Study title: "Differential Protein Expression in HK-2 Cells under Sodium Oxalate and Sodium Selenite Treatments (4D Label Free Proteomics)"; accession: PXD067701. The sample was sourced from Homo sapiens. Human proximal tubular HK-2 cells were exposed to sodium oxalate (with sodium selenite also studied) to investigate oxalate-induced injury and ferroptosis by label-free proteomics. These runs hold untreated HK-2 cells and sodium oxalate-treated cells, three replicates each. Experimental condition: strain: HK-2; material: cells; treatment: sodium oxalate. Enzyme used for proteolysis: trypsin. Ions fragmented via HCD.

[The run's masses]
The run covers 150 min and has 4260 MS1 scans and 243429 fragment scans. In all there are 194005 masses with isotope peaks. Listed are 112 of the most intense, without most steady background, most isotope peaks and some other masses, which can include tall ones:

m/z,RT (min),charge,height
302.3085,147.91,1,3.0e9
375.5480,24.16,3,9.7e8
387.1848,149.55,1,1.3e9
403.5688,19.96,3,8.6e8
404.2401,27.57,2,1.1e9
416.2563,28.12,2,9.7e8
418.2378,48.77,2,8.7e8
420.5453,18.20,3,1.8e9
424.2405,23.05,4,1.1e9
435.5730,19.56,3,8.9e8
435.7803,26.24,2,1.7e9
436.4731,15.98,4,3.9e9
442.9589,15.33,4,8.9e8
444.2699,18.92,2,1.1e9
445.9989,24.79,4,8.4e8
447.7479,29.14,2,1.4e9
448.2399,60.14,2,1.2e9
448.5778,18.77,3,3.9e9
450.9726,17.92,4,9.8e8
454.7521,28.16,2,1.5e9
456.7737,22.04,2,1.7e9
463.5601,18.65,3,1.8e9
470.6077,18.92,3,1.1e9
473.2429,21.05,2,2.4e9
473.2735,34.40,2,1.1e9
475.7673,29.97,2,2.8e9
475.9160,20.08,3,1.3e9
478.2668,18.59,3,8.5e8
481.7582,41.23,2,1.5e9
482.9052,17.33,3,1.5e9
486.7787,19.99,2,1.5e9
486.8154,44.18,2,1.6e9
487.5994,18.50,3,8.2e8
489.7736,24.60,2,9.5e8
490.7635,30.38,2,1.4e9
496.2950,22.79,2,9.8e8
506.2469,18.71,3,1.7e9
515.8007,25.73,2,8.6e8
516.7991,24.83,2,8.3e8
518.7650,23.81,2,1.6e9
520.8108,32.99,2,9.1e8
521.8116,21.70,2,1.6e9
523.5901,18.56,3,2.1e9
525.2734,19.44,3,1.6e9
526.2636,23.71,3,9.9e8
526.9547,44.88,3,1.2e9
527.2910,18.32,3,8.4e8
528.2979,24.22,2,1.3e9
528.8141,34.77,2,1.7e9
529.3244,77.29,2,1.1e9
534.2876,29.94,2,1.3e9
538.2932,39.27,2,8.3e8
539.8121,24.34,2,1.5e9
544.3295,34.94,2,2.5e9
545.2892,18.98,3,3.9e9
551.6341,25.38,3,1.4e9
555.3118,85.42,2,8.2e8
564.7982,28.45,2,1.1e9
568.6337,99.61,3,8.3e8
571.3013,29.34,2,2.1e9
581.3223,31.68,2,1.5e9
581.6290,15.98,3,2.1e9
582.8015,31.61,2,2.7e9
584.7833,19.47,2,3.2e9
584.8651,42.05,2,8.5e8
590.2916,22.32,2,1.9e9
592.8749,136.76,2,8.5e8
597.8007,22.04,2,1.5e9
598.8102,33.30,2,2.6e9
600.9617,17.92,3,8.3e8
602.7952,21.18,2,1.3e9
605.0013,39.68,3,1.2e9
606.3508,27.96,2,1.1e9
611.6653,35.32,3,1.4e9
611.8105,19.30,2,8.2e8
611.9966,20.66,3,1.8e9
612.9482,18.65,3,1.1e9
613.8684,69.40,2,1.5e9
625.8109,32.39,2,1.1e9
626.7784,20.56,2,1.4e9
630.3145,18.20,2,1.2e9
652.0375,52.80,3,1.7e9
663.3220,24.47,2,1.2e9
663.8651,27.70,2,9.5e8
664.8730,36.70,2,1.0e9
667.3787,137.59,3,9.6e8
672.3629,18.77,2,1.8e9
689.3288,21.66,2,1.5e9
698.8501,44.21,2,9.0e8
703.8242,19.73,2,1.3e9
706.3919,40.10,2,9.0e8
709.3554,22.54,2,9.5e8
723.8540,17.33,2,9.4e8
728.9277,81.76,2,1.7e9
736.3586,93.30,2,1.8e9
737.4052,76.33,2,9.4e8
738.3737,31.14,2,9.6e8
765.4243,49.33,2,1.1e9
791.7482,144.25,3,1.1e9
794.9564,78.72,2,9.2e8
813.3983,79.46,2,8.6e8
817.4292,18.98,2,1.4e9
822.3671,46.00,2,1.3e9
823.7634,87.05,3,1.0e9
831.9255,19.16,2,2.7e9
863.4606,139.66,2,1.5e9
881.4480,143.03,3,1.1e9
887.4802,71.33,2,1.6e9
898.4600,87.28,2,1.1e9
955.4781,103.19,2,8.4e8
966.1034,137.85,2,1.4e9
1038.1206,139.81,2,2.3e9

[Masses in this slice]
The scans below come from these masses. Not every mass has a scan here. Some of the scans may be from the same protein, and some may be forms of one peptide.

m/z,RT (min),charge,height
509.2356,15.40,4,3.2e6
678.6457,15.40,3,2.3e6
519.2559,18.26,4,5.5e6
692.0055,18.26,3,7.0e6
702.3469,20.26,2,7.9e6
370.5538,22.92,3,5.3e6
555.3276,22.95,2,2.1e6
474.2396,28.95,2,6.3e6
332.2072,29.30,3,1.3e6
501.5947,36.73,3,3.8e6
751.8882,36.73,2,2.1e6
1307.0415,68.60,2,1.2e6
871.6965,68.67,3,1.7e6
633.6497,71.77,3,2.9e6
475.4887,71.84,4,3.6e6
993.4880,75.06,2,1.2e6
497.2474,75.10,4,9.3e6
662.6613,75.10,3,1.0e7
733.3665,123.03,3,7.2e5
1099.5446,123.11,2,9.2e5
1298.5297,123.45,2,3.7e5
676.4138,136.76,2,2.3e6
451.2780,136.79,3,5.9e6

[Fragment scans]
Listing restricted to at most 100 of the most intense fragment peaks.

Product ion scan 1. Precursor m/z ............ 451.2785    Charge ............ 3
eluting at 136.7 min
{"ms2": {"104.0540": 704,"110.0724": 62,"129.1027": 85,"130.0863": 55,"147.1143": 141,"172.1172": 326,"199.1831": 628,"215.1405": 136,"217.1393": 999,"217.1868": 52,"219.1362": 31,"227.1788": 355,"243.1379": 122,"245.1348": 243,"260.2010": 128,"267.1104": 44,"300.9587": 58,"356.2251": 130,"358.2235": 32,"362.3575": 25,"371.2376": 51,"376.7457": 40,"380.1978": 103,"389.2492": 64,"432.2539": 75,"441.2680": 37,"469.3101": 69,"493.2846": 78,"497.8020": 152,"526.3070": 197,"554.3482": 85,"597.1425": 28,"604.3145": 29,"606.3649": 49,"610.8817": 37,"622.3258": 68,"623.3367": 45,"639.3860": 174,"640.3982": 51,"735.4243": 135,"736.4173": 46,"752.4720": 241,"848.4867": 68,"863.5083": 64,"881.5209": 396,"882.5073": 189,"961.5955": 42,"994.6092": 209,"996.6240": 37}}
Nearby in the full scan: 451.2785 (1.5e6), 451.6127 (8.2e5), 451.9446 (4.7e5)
Ions assigned: y1+ = 147.1143, y2+ = 260.2010, y3+ = 389.2492, y4+ = 526.3070, y5+ = 639.3860, y6+ = 752.4720, y6++ = 376.7457, y7+ = 881.5209, y7++ = 441.2680, y8+ = 994.6092, y8++ = 497.8020, y9++ = 554.3482, y10++ = 610.8817, b2+ = 245.1348, b3+ = 358.2235, y1-H2O+ = 129.1027, y1-NH3+ = 130.0863, y3-H2O+ = 371.2376, y7-H2O+ = 863.5083, y7-H2O++ = 432.2539, a2+ = 217.1393, int(LL-CO) = 199.1831, int(LE-CO) = 215.1405, int(LL) = 227.1788, int(LE) = 243.1379, int(HE) = 267.1104, int(LHE) = 380.1978, int(LLLE) = 469.3101, int(EILH) = 493.2846, imm M = 104.0540, imm H = 110.0724
Assignment: MLLLEILHEIK
Match probability: 0.99

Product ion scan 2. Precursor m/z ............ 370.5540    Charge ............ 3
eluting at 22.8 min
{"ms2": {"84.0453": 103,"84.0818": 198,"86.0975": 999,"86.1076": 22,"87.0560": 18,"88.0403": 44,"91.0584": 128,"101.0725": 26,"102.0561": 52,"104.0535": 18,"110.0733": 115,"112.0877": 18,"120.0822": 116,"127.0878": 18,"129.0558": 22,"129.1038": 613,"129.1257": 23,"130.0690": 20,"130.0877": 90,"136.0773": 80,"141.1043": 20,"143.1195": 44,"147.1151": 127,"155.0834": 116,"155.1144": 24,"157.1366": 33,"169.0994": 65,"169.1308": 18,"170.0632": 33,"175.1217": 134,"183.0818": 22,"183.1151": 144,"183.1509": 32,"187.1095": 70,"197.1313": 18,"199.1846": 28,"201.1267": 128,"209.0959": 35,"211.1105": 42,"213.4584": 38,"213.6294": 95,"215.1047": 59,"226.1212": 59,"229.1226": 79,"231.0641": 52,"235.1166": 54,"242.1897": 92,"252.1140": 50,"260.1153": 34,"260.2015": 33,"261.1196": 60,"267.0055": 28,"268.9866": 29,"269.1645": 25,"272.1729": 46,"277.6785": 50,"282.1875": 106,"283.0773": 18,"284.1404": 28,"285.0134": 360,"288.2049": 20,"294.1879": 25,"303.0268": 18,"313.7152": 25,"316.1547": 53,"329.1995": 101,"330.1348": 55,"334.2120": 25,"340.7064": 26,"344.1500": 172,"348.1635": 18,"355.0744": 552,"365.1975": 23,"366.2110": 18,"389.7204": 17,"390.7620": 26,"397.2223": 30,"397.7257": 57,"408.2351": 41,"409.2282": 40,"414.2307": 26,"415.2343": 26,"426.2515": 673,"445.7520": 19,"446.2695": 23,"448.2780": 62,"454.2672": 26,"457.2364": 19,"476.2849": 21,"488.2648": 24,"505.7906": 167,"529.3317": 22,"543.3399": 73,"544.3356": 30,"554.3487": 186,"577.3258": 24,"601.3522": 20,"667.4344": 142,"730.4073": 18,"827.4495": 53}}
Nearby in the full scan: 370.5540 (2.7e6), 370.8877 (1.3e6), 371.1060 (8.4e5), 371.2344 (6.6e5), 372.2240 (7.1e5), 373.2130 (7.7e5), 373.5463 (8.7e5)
Ions assigned: y1+ = 175.1217, y3+ = 329.1995, y4+ = 426.2515, y4++ = 213.6294, y5+ = 554.3487, y5++ = 277.6785, y6+ = 667.4344, y7++ = 390.7620, y8++ = 448.2780, y9++ = 505.7906, b2+ = 215.1047, b3+ = 330.1348, y4-NH3+ = 409.2282, y5-NH3++ = 269.1645, a2+ = 187.1095, int(DDI) = 344.1500, int(DDIL) = 457.2364, imm K-NH3 = 84.0818, imm L/I = 86.0975, imm D = 88.0403, imm R-NH3 = 112.0877
Assignment: VDDILKPPGR
Match probability: 0.99

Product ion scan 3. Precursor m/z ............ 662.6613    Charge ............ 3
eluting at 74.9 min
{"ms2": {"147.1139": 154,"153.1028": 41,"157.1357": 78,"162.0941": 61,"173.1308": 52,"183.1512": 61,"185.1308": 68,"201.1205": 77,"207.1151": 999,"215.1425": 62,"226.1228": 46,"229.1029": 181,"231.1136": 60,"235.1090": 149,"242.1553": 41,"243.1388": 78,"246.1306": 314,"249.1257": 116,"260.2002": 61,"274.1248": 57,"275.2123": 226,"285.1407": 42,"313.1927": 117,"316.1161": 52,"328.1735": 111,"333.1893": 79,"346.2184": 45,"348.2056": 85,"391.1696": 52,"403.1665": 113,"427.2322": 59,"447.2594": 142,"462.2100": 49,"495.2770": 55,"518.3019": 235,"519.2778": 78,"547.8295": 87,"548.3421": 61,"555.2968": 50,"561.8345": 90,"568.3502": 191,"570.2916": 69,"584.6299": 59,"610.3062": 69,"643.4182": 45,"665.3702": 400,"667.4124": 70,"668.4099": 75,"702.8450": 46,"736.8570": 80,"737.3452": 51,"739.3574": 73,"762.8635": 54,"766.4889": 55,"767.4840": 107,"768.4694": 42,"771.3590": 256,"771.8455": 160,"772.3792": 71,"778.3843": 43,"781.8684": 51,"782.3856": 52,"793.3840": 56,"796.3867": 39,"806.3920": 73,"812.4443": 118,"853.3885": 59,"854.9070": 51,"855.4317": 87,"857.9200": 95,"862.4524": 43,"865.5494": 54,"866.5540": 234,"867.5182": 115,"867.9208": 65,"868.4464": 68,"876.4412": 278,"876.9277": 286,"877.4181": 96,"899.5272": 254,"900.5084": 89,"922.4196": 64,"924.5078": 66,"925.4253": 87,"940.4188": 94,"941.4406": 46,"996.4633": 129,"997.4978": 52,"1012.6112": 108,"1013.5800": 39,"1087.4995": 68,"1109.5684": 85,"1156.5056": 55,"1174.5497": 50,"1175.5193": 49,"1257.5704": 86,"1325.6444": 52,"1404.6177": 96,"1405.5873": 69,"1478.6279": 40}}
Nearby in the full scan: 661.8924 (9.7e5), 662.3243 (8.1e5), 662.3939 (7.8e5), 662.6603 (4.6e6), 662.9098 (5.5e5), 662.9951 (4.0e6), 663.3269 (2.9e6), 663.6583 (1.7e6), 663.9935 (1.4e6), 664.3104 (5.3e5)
Ions assigned: y1+ = 147.1139, y2+ = 275.2123, y4+ = 447.2594, y5+ = 518.3019, y6+ = 665.3702, y6++ = 333.1893, y7+ = 812.4443, y11+ = 1257.5704, y12+ = 1404.6177, y12++ = 702.8450, y13++ = 771.3590, y15++ = 876.4412, b2+ = 235.1090, b9+ = 1087.4995, b10+ = 1174.5497, y9-NH3+ = 996.4633, y13-NH3++ = 762.8635, y15-NH3++ = 867.9208, y16-NH3++ = 941.4406, b4-H2O+ = 427.2322, b10-H2O+ = 1156.5056, a2+ = 207.1151, int(PLH) = 348.2056, int(FPLH) = 495.2770, int(PLHFD) = 610.3062
Assignment: SFPLHFDENSFFAGDKK
Match probability: 0.99

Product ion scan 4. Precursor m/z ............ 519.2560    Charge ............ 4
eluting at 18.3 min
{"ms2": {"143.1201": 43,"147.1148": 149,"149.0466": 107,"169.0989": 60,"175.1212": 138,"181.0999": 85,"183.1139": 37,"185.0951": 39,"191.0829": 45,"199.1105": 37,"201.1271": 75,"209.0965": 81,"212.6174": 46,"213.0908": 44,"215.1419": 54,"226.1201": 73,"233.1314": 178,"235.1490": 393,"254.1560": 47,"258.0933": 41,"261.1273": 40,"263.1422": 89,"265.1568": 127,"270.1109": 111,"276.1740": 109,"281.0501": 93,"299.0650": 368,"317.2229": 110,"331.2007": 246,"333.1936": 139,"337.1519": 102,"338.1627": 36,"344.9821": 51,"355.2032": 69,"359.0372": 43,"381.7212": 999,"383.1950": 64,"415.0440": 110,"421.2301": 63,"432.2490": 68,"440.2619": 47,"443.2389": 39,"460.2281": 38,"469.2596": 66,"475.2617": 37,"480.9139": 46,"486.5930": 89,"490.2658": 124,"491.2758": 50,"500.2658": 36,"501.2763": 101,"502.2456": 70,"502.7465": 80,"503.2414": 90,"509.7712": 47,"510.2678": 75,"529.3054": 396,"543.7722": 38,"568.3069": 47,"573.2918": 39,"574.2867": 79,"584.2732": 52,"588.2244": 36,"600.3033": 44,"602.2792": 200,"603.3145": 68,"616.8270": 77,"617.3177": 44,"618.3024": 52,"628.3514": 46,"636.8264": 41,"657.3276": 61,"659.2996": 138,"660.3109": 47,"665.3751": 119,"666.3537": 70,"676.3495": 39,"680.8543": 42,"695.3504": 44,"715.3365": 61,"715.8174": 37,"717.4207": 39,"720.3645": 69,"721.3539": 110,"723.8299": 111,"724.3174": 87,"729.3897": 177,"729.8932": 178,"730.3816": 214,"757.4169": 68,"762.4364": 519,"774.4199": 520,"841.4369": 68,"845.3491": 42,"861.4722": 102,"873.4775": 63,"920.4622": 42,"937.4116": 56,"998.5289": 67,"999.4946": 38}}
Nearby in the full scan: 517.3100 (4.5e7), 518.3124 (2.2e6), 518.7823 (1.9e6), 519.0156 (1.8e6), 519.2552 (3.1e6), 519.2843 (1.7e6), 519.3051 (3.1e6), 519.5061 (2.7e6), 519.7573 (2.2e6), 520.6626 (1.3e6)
Ions assigned: y1+ = 147.1148, y3+ = 317.2229, y4+ = 432.2490, y5+ = 529.3054, y5++ = 265.1568, y7+ = 757.4169, b5+ = 602.2792, b6+ = 730.3816, b11++ = 659.2996, b5-H2O+ = 584.2732, a5+ = 574.2867
Assignment: RDC(+57.02)AVKPC(+57.02)QSDEVPDGIK
Match probability: 0.90

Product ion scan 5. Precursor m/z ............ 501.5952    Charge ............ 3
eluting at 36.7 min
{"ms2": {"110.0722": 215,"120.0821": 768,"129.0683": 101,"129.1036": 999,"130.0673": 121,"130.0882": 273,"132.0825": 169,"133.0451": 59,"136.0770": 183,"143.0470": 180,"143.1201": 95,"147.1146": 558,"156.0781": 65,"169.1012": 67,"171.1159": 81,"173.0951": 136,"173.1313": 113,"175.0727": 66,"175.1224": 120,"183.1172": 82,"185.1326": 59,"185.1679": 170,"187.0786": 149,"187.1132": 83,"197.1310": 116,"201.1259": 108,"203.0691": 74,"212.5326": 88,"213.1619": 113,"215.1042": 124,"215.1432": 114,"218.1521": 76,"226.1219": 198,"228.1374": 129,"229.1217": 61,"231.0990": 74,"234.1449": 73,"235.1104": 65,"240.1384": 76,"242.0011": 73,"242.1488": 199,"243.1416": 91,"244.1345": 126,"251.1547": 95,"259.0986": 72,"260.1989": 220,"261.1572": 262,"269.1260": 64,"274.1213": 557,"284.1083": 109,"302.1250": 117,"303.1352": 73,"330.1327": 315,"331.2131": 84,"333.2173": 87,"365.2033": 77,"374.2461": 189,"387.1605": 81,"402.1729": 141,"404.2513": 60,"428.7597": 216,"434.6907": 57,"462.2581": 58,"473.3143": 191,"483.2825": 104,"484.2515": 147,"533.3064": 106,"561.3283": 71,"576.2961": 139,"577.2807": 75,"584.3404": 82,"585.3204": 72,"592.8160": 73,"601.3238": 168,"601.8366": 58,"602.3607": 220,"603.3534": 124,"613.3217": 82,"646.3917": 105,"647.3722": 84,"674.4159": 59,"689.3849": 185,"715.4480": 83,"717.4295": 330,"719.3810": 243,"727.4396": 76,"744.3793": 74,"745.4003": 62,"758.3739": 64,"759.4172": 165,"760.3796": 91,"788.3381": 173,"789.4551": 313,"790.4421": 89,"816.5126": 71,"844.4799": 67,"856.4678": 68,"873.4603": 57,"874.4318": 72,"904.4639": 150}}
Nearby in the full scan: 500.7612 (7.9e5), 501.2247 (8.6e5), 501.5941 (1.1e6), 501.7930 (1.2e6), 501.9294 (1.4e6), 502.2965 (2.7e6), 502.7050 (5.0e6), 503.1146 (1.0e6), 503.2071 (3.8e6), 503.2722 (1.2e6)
Ions assigned: y1+ = 147.1146, y2+ = 261.1572, y3+ = 374.2461, y4+ = 473.3143, y5+ = 602.3607, y6+ = 715.4480, y7+ = 844.4799, y10++ = 601.3238, b6+ = 788.3381, y1-H2O+ = 129.1036, y1-NH3+ = 130.0882, y2-NH3+ = 244.1345, y5-H2O+ = 584.3404, y5-NH3+ = 585.3204, y10-NH3++ = 592.8160, b2-H2O+ = 284.1083, a2+ = 274.1213
Assignment: DWNDKEIEVLNK
Match probability: 0.99

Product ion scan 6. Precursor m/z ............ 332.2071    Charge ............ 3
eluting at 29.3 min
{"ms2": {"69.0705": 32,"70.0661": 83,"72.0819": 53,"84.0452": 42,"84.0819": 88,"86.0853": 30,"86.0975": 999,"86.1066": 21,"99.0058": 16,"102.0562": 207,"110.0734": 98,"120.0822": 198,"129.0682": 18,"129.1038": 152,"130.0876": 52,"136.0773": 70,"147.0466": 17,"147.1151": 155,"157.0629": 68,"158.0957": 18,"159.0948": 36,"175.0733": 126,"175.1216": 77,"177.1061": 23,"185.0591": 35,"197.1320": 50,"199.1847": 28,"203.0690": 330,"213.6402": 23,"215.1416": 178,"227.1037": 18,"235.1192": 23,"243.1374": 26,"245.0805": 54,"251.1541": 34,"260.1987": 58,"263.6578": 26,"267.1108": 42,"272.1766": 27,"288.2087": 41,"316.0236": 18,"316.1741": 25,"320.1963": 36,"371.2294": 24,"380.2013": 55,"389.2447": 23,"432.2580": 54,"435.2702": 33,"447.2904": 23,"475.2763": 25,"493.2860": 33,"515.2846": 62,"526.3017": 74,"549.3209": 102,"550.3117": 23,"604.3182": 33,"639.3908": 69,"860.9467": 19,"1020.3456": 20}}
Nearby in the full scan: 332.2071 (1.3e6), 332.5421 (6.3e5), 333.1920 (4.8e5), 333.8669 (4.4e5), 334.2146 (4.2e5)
Relative to scan 1, the neutral mass is about 357.21 Da lighter. Recurring here: scan 1's y1+, y2+, y3+, y4+ and y5+.
Ions assigned: y1+ = 147.1151, y2+ = 260.1987, y3+ = 389.2447, y4+ = 526.3017, y4++ = 263.6578, y5+ = 639.3908, y5++ = 320.1963, b2+ = 243.1374, y1-H2O+ = 129.1038, y1-NH3+ = 130.0876, y3-H2O+ = 371.2294, y7-H2O++ = 432.2580, a2+ = 215.1416, int(LH) = 251.1541, int(HE) = 267.1108, int(EILH) = 493.2860, imm E-H2O = 84.0452, imm K-NH3 = 84.0819, imm L/I = 86.0975, imm E = 102.0562, imm H = 110.0734
Assignment: LEILHEIK
Match probability: 0.99

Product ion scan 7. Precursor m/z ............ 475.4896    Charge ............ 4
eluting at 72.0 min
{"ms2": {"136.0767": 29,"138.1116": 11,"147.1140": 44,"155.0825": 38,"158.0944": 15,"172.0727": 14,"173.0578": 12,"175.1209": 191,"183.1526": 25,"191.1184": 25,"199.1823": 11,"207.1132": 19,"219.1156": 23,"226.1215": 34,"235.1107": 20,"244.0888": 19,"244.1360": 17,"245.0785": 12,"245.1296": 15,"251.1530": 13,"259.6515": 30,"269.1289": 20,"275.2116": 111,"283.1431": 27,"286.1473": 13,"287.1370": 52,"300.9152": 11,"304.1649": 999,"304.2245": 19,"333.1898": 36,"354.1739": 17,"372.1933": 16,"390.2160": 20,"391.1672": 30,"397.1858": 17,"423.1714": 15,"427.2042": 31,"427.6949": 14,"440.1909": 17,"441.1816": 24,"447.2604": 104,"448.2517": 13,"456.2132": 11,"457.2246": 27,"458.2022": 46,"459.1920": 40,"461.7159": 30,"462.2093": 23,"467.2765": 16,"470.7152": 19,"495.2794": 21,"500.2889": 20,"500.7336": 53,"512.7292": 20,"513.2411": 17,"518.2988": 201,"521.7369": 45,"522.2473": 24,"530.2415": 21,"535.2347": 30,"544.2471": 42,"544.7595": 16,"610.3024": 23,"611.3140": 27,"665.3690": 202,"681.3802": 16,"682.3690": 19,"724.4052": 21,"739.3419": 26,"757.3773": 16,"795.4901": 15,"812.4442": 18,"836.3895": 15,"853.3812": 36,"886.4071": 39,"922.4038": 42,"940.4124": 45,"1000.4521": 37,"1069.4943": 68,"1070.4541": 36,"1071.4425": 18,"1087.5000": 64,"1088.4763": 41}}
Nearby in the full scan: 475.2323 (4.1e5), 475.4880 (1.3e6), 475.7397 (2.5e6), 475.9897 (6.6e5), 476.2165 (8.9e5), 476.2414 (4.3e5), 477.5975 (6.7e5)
Against scan 3, this peptide measures about 87.03 Da lighter. Shared peaks include scan 3's y1+, y2+, y4+, y5+, y6+, y6++ and y7+. Moved by the same mass: scan 3's b9+ to 1000.4521 (b8+ here), b10+ to 1087.5000 (b9+ here).
Ions assigned: y1+ = 147.1140, y2+ = 275.2116, y2++ = 138.1116, y4+ = 447.2604, y5+ = 518.2988, y5++ = 259.6515, y6+ = 665.3690, y6++ = 333.1898, y7+ = 812.4442, b2+ = 245.1296, b4+ = 495.2794, b6+ = 757.3773, b7+ = 886.4071, b8+ = 1000.4521, b8++ = 500.7336, b9+ = 1087.5000, b9++ = 544.2471, y5-H2O+ = 500.2889, b6-H2O+ = 739.3419, b9-H2O+ = 1069.4943, b9-NH3+ = 1070.4541, b9-H2O++ = 535.2347, int(AGDK) = 372.1933, int(FAGD) = 391.1672, int(PLHFD) = 610.3024
Assignment: FPLHFDENSFFAGDKK
Match probability: 0.99

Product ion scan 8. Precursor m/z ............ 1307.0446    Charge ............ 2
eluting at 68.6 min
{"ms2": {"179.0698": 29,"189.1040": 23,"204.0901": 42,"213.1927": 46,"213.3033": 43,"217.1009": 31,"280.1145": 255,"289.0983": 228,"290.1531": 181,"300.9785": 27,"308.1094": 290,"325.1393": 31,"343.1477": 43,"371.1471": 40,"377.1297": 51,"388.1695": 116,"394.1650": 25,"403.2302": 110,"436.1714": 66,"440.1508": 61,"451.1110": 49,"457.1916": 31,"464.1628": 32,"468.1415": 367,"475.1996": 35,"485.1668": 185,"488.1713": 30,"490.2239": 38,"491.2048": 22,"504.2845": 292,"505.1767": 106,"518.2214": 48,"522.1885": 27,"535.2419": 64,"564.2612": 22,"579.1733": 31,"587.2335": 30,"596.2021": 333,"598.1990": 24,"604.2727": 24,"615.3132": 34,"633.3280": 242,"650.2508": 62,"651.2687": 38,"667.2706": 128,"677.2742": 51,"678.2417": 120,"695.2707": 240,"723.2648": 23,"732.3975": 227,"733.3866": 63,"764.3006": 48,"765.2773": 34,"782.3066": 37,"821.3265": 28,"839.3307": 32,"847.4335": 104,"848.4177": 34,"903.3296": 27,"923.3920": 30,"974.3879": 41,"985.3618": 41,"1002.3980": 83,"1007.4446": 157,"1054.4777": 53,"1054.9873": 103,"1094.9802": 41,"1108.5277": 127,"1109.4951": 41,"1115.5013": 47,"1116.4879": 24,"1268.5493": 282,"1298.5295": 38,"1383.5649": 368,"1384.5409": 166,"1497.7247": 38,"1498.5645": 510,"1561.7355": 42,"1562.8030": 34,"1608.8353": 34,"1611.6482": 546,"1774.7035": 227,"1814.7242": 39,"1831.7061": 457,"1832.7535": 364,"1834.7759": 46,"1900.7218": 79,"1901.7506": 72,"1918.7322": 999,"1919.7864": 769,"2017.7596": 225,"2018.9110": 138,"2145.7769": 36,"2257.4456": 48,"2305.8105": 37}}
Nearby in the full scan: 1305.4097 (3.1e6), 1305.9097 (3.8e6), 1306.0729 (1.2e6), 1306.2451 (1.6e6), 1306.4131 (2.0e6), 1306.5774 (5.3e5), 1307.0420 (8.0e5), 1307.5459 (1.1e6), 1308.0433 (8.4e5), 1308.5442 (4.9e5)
Ions assigned: y2+ = 290.1531, y3+ = 403.2302, y4+ = 504.2845, y5+ = 633.3280, y6+ = 732.3975, y7+ = 847.4335, y8+ = 1007.4446, y10+ = 1268.5493, y11+ = 1383.5649, y12+ = 1498.5645, y13+ = 1611.6482, y14+ = 1774.7035, b2+ = 308.1094, b3+ = 468.1415, b4+ = 596.2021, b5+ = 695.2707, b6+ = 782.3066, b7+ = 839.3307, b8+ = 1002.3980, y5-H2O+ = 615.3132, y15-NH3+ = 1814.7242, y16-NH3+ = 1901.7506, b4-NH3+ = 579.1733, b5-NH3+ = 678.2417, b6-H2O+ = 764.3006, b6-NH3+ = 765.2773, b7-H2O+ = 821.3265, b8-NH3+ = 985.3618, a2+ = 280.1145, a3+ = 440.1508, precursor-NH3++ = 1298.5295, int(C(+57.02)Q) = 289.0983, int(C(+57.02)QV) = 388.1695, int(FC(+57.02)Q) = 436.1714, int(C(+57.02)QVS) = 475.1996, int(FC(+57.02)QV) = 535.2419
Assignment: C(+57.02)FC(+57.02)QVSGYLDDC(+57.02)TC(+57.02)DVETIDR
Match probability: 0.99

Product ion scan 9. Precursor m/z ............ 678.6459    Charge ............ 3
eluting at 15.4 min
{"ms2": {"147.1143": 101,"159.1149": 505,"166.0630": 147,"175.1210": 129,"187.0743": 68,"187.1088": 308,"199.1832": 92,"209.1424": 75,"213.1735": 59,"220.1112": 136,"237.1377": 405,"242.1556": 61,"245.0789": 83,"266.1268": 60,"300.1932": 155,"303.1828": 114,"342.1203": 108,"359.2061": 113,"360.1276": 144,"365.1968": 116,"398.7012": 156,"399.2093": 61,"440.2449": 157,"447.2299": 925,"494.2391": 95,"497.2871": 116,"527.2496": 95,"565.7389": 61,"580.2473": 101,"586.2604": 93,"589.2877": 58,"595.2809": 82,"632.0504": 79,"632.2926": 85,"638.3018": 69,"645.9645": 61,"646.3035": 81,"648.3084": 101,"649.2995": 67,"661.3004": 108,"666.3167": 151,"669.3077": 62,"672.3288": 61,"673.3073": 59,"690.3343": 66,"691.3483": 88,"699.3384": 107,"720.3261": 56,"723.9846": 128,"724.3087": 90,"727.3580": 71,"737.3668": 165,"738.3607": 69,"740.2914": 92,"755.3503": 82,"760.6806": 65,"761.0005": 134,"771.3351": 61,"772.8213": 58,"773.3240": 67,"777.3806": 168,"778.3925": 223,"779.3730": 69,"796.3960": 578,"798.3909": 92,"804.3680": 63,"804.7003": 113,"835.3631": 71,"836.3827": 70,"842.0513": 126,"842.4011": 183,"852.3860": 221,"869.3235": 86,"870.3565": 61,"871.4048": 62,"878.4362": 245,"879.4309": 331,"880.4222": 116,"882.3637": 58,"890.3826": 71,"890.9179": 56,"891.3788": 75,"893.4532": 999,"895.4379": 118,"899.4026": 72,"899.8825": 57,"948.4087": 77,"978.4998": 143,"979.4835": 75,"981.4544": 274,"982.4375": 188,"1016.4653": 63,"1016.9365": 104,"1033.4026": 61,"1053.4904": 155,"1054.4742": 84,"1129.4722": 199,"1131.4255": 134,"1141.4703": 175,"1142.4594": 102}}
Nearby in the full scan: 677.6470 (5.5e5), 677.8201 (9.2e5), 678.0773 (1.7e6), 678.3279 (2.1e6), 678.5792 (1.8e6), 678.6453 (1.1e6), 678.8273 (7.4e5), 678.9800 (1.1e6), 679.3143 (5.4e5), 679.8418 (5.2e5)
Ions assigned: y1+ = 175.1210, y3+ = 303.1828, y4+ = 440.2449, y6+ = 699.3384, y7+ = 796.3960, y7++ = 398.7012, y8+ = 893.4532, y8++ = 447.2299, y9+ = 1053.4904, y9++ = 527.2496, y15++ = 835.3631, y16++ = 899.4026, b2+ = 237.1377, b3+ = 365.1968, b4+ = 494.2391, b5+ = 595.2809, b6+ = 666.3167, b7+ = 737.3668, b8+ = 852.3860, b9+ = 981.4544, b10+ = 1141.4703, y7-NH3+ = 779.3730, y16-H2O++ = 890.3826, b6-H2O+ = 648.3084, b6-NH3+ = 649.2995, b7-NH3+ = 720.3261, a2+ = 209.1424, int(HGA) = 266.1268
Assignment: VHQETAADEC(+57.02)PPC(+57.02)VHGAR
Match probability: 0.99

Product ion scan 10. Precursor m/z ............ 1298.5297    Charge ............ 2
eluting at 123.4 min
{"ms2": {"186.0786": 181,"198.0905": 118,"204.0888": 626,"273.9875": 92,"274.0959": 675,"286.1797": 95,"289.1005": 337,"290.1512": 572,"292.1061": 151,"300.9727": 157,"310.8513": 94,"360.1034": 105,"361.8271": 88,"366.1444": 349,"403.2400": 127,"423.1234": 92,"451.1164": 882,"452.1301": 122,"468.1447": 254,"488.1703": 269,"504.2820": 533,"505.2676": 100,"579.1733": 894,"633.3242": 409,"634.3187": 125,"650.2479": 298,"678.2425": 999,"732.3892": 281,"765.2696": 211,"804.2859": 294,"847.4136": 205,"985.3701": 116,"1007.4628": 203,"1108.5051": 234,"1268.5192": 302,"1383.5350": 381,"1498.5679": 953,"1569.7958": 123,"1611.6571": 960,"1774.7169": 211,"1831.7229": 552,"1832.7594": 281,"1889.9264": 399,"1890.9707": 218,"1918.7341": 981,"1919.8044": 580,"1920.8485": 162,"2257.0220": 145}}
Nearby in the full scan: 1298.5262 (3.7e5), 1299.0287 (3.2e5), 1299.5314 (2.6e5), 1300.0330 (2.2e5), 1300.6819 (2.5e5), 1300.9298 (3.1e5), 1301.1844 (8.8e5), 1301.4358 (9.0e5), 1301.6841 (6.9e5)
Against scan 8, the neutral mass is about 17.03 Da lighter. Recurring here: that scan's y4+, y5+, y6+, y8+, y11+, y12+, y13+ and y14+. Moved by the same mass: that scan's b3+ to 451.1164, b4+ to 579.1733, b5+ to 678.2425, b6+ to 765.2696, b8+ to 985.3701.
Ions assigned: y2+ = 290.1512, y4+ = 504.2820, y5+ = 633.3242, y6+ = 732.3892, y7+ = 847.4136, y8+ = 1007.4628, y9+ = 1108.5051, y10+ = 1268.5192, y11+ = 1383.5350, y12+ = 1498.5679, y13+ = 1611.6571, y14+ = 1774.7169, y15+ = 1831.7229, b3+ = 451.1164, b4+ = 579.1733, b5+ = 678.2425, b6+ = 765.2696, b8+ = 985.3701, b7-H2O+ = 804.2859, a3+ = 423.1234, a5+ = 650.2479
Assignment: C(+39.99)FC(+57.02)QVSGYLDDC(+57.02)TC(+57.02)DVETIDR
Match probability: 0.75
Could also be: another sequence or form (0.25)

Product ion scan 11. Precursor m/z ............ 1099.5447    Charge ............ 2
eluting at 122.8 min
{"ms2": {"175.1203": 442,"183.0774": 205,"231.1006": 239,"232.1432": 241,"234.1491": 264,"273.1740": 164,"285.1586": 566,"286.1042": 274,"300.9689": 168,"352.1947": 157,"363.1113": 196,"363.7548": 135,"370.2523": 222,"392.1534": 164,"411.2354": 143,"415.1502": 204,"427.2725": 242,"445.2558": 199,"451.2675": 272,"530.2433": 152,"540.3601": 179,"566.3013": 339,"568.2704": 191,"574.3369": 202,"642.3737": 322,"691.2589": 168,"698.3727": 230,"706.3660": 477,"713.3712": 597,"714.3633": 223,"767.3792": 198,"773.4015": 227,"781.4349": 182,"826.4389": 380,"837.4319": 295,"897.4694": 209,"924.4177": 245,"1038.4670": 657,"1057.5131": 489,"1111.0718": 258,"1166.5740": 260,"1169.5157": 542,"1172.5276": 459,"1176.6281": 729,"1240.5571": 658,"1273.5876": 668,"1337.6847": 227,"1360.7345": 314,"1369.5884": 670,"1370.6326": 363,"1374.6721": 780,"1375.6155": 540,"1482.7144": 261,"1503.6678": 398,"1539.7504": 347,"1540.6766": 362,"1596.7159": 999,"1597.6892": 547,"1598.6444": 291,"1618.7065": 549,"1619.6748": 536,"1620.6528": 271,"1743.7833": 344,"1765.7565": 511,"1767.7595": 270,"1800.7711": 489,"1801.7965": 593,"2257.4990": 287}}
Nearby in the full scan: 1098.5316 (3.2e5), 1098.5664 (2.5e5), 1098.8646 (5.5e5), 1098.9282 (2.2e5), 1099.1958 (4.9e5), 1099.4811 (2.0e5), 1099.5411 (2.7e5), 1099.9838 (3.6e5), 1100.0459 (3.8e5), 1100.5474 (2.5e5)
Ions assigned: y1+ = 175.1203, y2+ = 232.1432, y5+ = 445.2558, y8+ = 706.3660, y10+ = 924.4177, y11+ = 1038.4670, y12+ = 1169.5157, y13+ = 1240.5571, y14+ = 1369.5884, y17+ = 1596.7159, y18+ = 1743.7833, b4+ = 285.1586, b9-H2O+ = 698.3727
Assignment: IGGGIGFGGLEAMNSMGGFGGVGR
Match probability: 0.99

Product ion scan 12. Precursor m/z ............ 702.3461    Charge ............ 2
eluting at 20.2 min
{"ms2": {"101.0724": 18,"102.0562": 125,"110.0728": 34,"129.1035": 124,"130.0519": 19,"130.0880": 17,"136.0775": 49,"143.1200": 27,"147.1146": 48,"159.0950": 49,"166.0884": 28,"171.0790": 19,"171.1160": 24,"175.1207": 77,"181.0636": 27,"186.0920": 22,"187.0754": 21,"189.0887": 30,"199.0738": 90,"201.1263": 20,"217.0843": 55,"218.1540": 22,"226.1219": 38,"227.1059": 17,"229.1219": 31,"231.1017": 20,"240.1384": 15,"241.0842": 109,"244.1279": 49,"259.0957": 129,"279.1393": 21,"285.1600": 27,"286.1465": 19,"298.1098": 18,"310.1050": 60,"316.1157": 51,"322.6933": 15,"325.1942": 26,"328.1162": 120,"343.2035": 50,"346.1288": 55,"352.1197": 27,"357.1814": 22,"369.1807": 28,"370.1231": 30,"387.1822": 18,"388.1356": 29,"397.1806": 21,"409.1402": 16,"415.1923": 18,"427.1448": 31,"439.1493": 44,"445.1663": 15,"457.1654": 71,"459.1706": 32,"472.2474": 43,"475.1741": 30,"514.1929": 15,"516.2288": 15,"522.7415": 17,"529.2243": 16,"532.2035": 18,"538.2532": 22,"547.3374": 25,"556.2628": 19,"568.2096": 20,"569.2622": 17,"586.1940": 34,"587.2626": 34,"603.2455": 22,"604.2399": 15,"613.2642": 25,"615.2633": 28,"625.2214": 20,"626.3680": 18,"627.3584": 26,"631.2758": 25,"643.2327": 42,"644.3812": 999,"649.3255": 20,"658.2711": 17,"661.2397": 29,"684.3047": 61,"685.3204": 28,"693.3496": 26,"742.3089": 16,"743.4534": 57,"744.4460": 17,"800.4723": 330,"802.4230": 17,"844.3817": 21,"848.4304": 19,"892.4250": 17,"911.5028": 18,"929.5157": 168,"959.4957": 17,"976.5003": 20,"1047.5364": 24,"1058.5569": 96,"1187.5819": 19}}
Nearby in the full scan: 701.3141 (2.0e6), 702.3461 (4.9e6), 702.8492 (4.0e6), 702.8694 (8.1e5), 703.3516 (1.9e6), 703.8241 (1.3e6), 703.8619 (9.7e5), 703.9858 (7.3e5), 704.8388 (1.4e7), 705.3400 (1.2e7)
Ions assigned: y1+ = 175.1207, y6+ = 644.3812, y6++ = 322.6933, y7+ = 743.4534, y8+ = 800.4723, y9+ = 929.5157, y10+ = 1058.5569, b2+ = 217.0843, b3+ = 346.1288, b4+ = 475.1741, b6+ = 661.2397, y6-H2O+ = 626.3680, y6-NH3+ = 627.3584, y9-H2O+ = 911.5028, b2-H2O+ = 199.0738, b3-H2O+ = 328.1162, b4-H2O+ = 457.1654, b6-H2O+ = 643.2327, a1+ = 102.0562, a2+ = 189.0887, int(EG) = 187.0754, int(EE-CO) = 231.1017, int(EE-H2O) = 241.0842, int(EE) = 259.0957, int(EEG) = 316.1157, int(PSTA) = 357.1814
Assignment: ESEEEGVPSTAIR
Match probability: 0.99

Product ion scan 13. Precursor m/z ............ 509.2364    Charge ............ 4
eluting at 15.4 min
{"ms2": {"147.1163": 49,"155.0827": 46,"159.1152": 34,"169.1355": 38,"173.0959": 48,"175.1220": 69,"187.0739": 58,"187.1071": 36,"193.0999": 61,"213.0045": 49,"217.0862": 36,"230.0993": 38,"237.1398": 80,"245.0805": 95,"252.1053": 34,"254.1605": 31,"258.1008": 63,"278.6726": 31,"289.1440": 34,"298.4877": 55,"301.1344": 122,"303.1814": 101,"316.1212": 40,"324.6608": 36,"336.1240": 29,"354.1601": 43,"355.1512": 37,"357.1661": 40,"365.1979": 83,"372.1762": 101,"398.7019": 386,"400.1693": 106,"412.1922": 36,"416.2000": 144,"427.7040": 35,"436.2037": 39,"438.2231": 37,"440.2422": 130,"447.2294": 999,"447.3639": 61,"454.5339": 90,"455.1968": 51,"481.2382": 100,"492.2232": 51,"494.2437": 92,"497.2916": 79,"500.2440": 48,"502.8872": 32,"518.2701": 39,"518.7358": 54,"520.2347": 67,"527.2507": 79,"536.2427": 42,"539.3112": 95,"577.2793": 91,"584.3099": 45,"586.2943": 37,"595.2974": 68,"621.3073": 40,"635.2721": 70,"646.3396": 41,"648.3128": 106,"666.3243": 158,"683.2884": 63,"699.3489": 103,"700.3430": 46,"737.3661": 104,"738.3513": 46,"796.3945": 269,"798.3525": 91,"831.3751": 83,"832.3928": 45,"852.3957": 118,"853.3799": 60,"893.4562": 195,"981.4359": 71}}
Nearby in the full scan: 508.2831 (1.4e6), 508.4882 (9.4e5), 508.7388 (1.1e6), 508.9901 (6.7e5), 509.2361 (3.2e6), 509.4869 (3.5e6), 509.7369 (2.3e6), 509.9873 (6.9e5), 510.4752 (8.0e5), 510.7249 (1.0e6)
Same neutral mass as scan 9, at another charge and at about the same time. Recurring here: scan 9's y3+, y4+, y6+, y7+, y7++, y8+, y8++ and y9++.
Ions assigned: y1+ = 175.1220, y3+ = 303.1814, y4+ = 440.2422, y5+ = 539.3112, y6+ = 699.3489, y7+ = 796.3945, y7++ = 398.7019, y8+ = 893.4562, y8++ = 447.2294, y8+++ = 298.4877, y9++ = 527.2507, b2+ = 237.1398, b3+ = 365.1979, b4+ = 494.2437, b5+ = 595.2974, b6+ = 666.3243, b7+ = 737.3661, b8+ = 852.3957, b9+ = 981.4359, y9-NH3++ = 518.7358, b5-H2O+ = 577.2793, b5-H2O++ = 289.1440, b6-H2O+ = 648.3128, b6-H2O++ = 324.6608, int(TA-H2O) = 155.0827, int(TA) = 173.0959, int(AD) = 187.0739, int(DE-CO) = 217.0862, int(DE) = 245.0805, int(PC(+57.02)V) = 357.1661
Assignment: VHQETAADEC(+57.02)PPC(+57.02)VHGAR
Match probability: 0.99

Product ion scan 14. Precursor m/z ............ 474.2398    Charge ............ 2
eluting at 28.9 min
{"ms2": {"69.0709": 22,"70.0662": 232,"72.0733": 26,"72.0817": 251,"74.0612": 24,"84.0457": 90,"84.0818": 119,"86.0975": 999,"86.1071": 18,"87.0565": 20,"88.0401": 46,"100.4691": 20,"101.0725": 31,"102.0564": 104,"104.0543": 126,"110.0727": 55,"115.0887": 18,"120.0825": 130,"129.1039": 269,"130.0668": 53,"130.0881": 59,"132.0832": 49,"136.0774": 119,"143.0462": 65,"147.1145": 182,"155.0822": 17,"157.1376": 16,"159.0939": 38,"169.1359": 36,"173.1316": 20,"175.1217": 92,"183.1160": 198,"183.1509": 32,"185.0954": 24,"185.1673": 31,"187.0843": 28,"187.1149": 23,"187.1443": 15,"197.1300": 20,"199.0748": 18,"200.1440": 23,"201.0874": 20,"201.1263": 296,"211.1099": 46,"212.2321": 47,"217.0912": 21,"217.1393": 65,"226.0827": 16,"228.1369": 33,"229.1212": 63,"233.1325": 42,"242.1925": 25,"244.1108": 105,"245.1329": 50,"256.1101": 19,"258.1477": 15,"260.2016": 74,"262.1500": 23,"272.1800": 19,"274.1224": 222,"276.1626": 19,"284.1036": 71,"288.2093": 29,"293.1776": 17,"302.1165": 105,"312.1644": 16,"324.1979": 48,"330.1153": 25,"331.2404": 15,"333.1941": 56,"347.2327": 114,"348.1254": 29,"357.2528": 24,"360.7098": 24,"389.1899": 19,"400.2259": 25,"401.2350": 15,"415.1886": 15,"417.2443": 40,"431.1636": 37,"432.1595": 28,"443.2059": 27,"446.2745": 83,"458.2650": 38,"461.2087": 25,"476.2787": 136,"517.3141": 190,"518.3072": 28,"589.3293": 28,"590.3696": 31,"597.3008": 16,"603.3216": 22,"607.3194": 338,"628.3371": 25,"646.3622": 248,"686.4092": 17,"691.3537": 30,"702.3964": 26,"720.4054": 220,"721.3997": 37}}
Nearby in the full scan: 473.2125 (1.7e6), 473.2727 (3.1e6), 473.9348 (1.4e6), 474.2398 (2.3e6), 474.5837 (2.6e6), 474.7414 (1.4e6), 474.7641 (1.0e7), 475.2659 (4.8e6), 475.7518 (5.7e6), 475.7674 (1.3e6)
Ions assigned: y1+ = 175.1217, y2+ = 262.1500, y3+ = 333.1941, y4+ = 446.2745, y5+ = 517.3141, y6+ = 646.3622, b2+ = 302.1165, b3+ = 431.1636, y6-H2O+ = 628.3371, b2-H2O+ = 284.1036, a1+ = 88.0401, a2+ = 274.1224, imm E-H2O = 84.0457, imm L/I = 86.0975, imm E = 102.0564, imm W = 159.0939
Assignment: DWEAIASR
Match probability: 0.99

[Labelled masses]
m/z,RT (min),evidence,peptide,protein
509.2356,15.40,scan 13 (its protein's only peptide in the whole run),VHQETAADEC(+57.02)PPC(+57.02)VHGAR,COL16A1 (rests on one peptide)
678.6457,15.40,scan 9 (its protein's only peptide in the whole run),VHQETAADEC(+57.02)PPC(+57.02)VHGAR,COL16A1 (rests on one peptide)
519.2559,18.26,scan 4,RDC(+57.02)AVKPC(+57.02)QSDEVPDGIK,ERO1A
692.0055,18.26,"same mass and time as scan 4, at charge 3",RDC(+57.02)AVKPC(+57.02)QSDEVPDGIK,ERO1A
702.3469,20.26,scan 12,ESEEEGVPSTAIR,CDK1
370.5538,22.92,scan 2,VDDILKPPGR,YLPM1
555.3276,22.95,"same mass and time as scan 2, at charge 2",VDDILKPPGR,YLPM1
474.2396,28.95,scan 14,DWEAIASR,YLPM1
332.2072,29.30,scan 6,LEILHEIK,ERO1A
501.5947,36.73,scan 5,DWNDKEIEVLNK,OLA1
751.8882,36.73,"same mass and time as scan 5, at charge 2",DWNDKEIEVLNK,OLA1
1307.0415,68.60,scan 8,C(+57.02)FC(+57.02)QVSGYLDDC(+57.02)TC(+57.02)DVETIDR,ERO1A
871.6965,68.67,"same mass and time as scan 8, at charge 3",C(+57.02)FC(+57.02)QVSGYLDDC(+57.02)TC(+57.02)DVETIDR,ERO1A
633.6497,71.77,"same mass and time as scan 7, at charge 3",FPLHFDENSFFAGDKK,ERO1A
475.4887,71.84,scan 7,FPLHFDENSFFAGDKK,ERO1A
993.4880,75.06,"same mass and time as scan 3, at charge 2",SFPLHFDENSFFAGDKK,ERO1A
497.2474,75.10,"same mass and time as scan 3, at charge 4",SFPLHFDENSFFAGDKK,ERO1A
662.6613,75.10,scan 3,SFPLHFDENSFFAGDKK,ERO1A
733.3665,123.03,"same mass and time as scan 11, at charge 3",IGGGIGFGGLEAMNSMGGFGGVGR,MYEF2
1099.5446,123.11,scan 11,IGGGIGFGGLEAMNSMGGFGGVGR,MYEF2
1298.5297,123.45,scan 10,C(+39.99)FC(+57.02)QVSGYLDDC(+57.02)TC(+57.02)DVETIDR (uncertain),"ERO1A, if the peptide is right"
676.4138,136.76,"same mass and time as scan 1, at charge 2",MLLLEILHEIK,ERO1A
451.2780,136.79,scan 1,MLLLEILHEIK,ERO1A

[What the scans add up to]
- Scans 1, 3, 4, 6, 7 and 8: 6 peptides of ERO1-like protein alpha (ERO1A, Q96HE7). These scans cover residues 35-55, 97-114 and 342-369 of its 468 residues. Scan 10 may belong here too.
- Scans 2 and 14: 2 peptides of YLP motif-containing protein 1 (YLPM1, P49750). These scans cover residues 1819-1828 and 2069-2076 of its 2146 residues.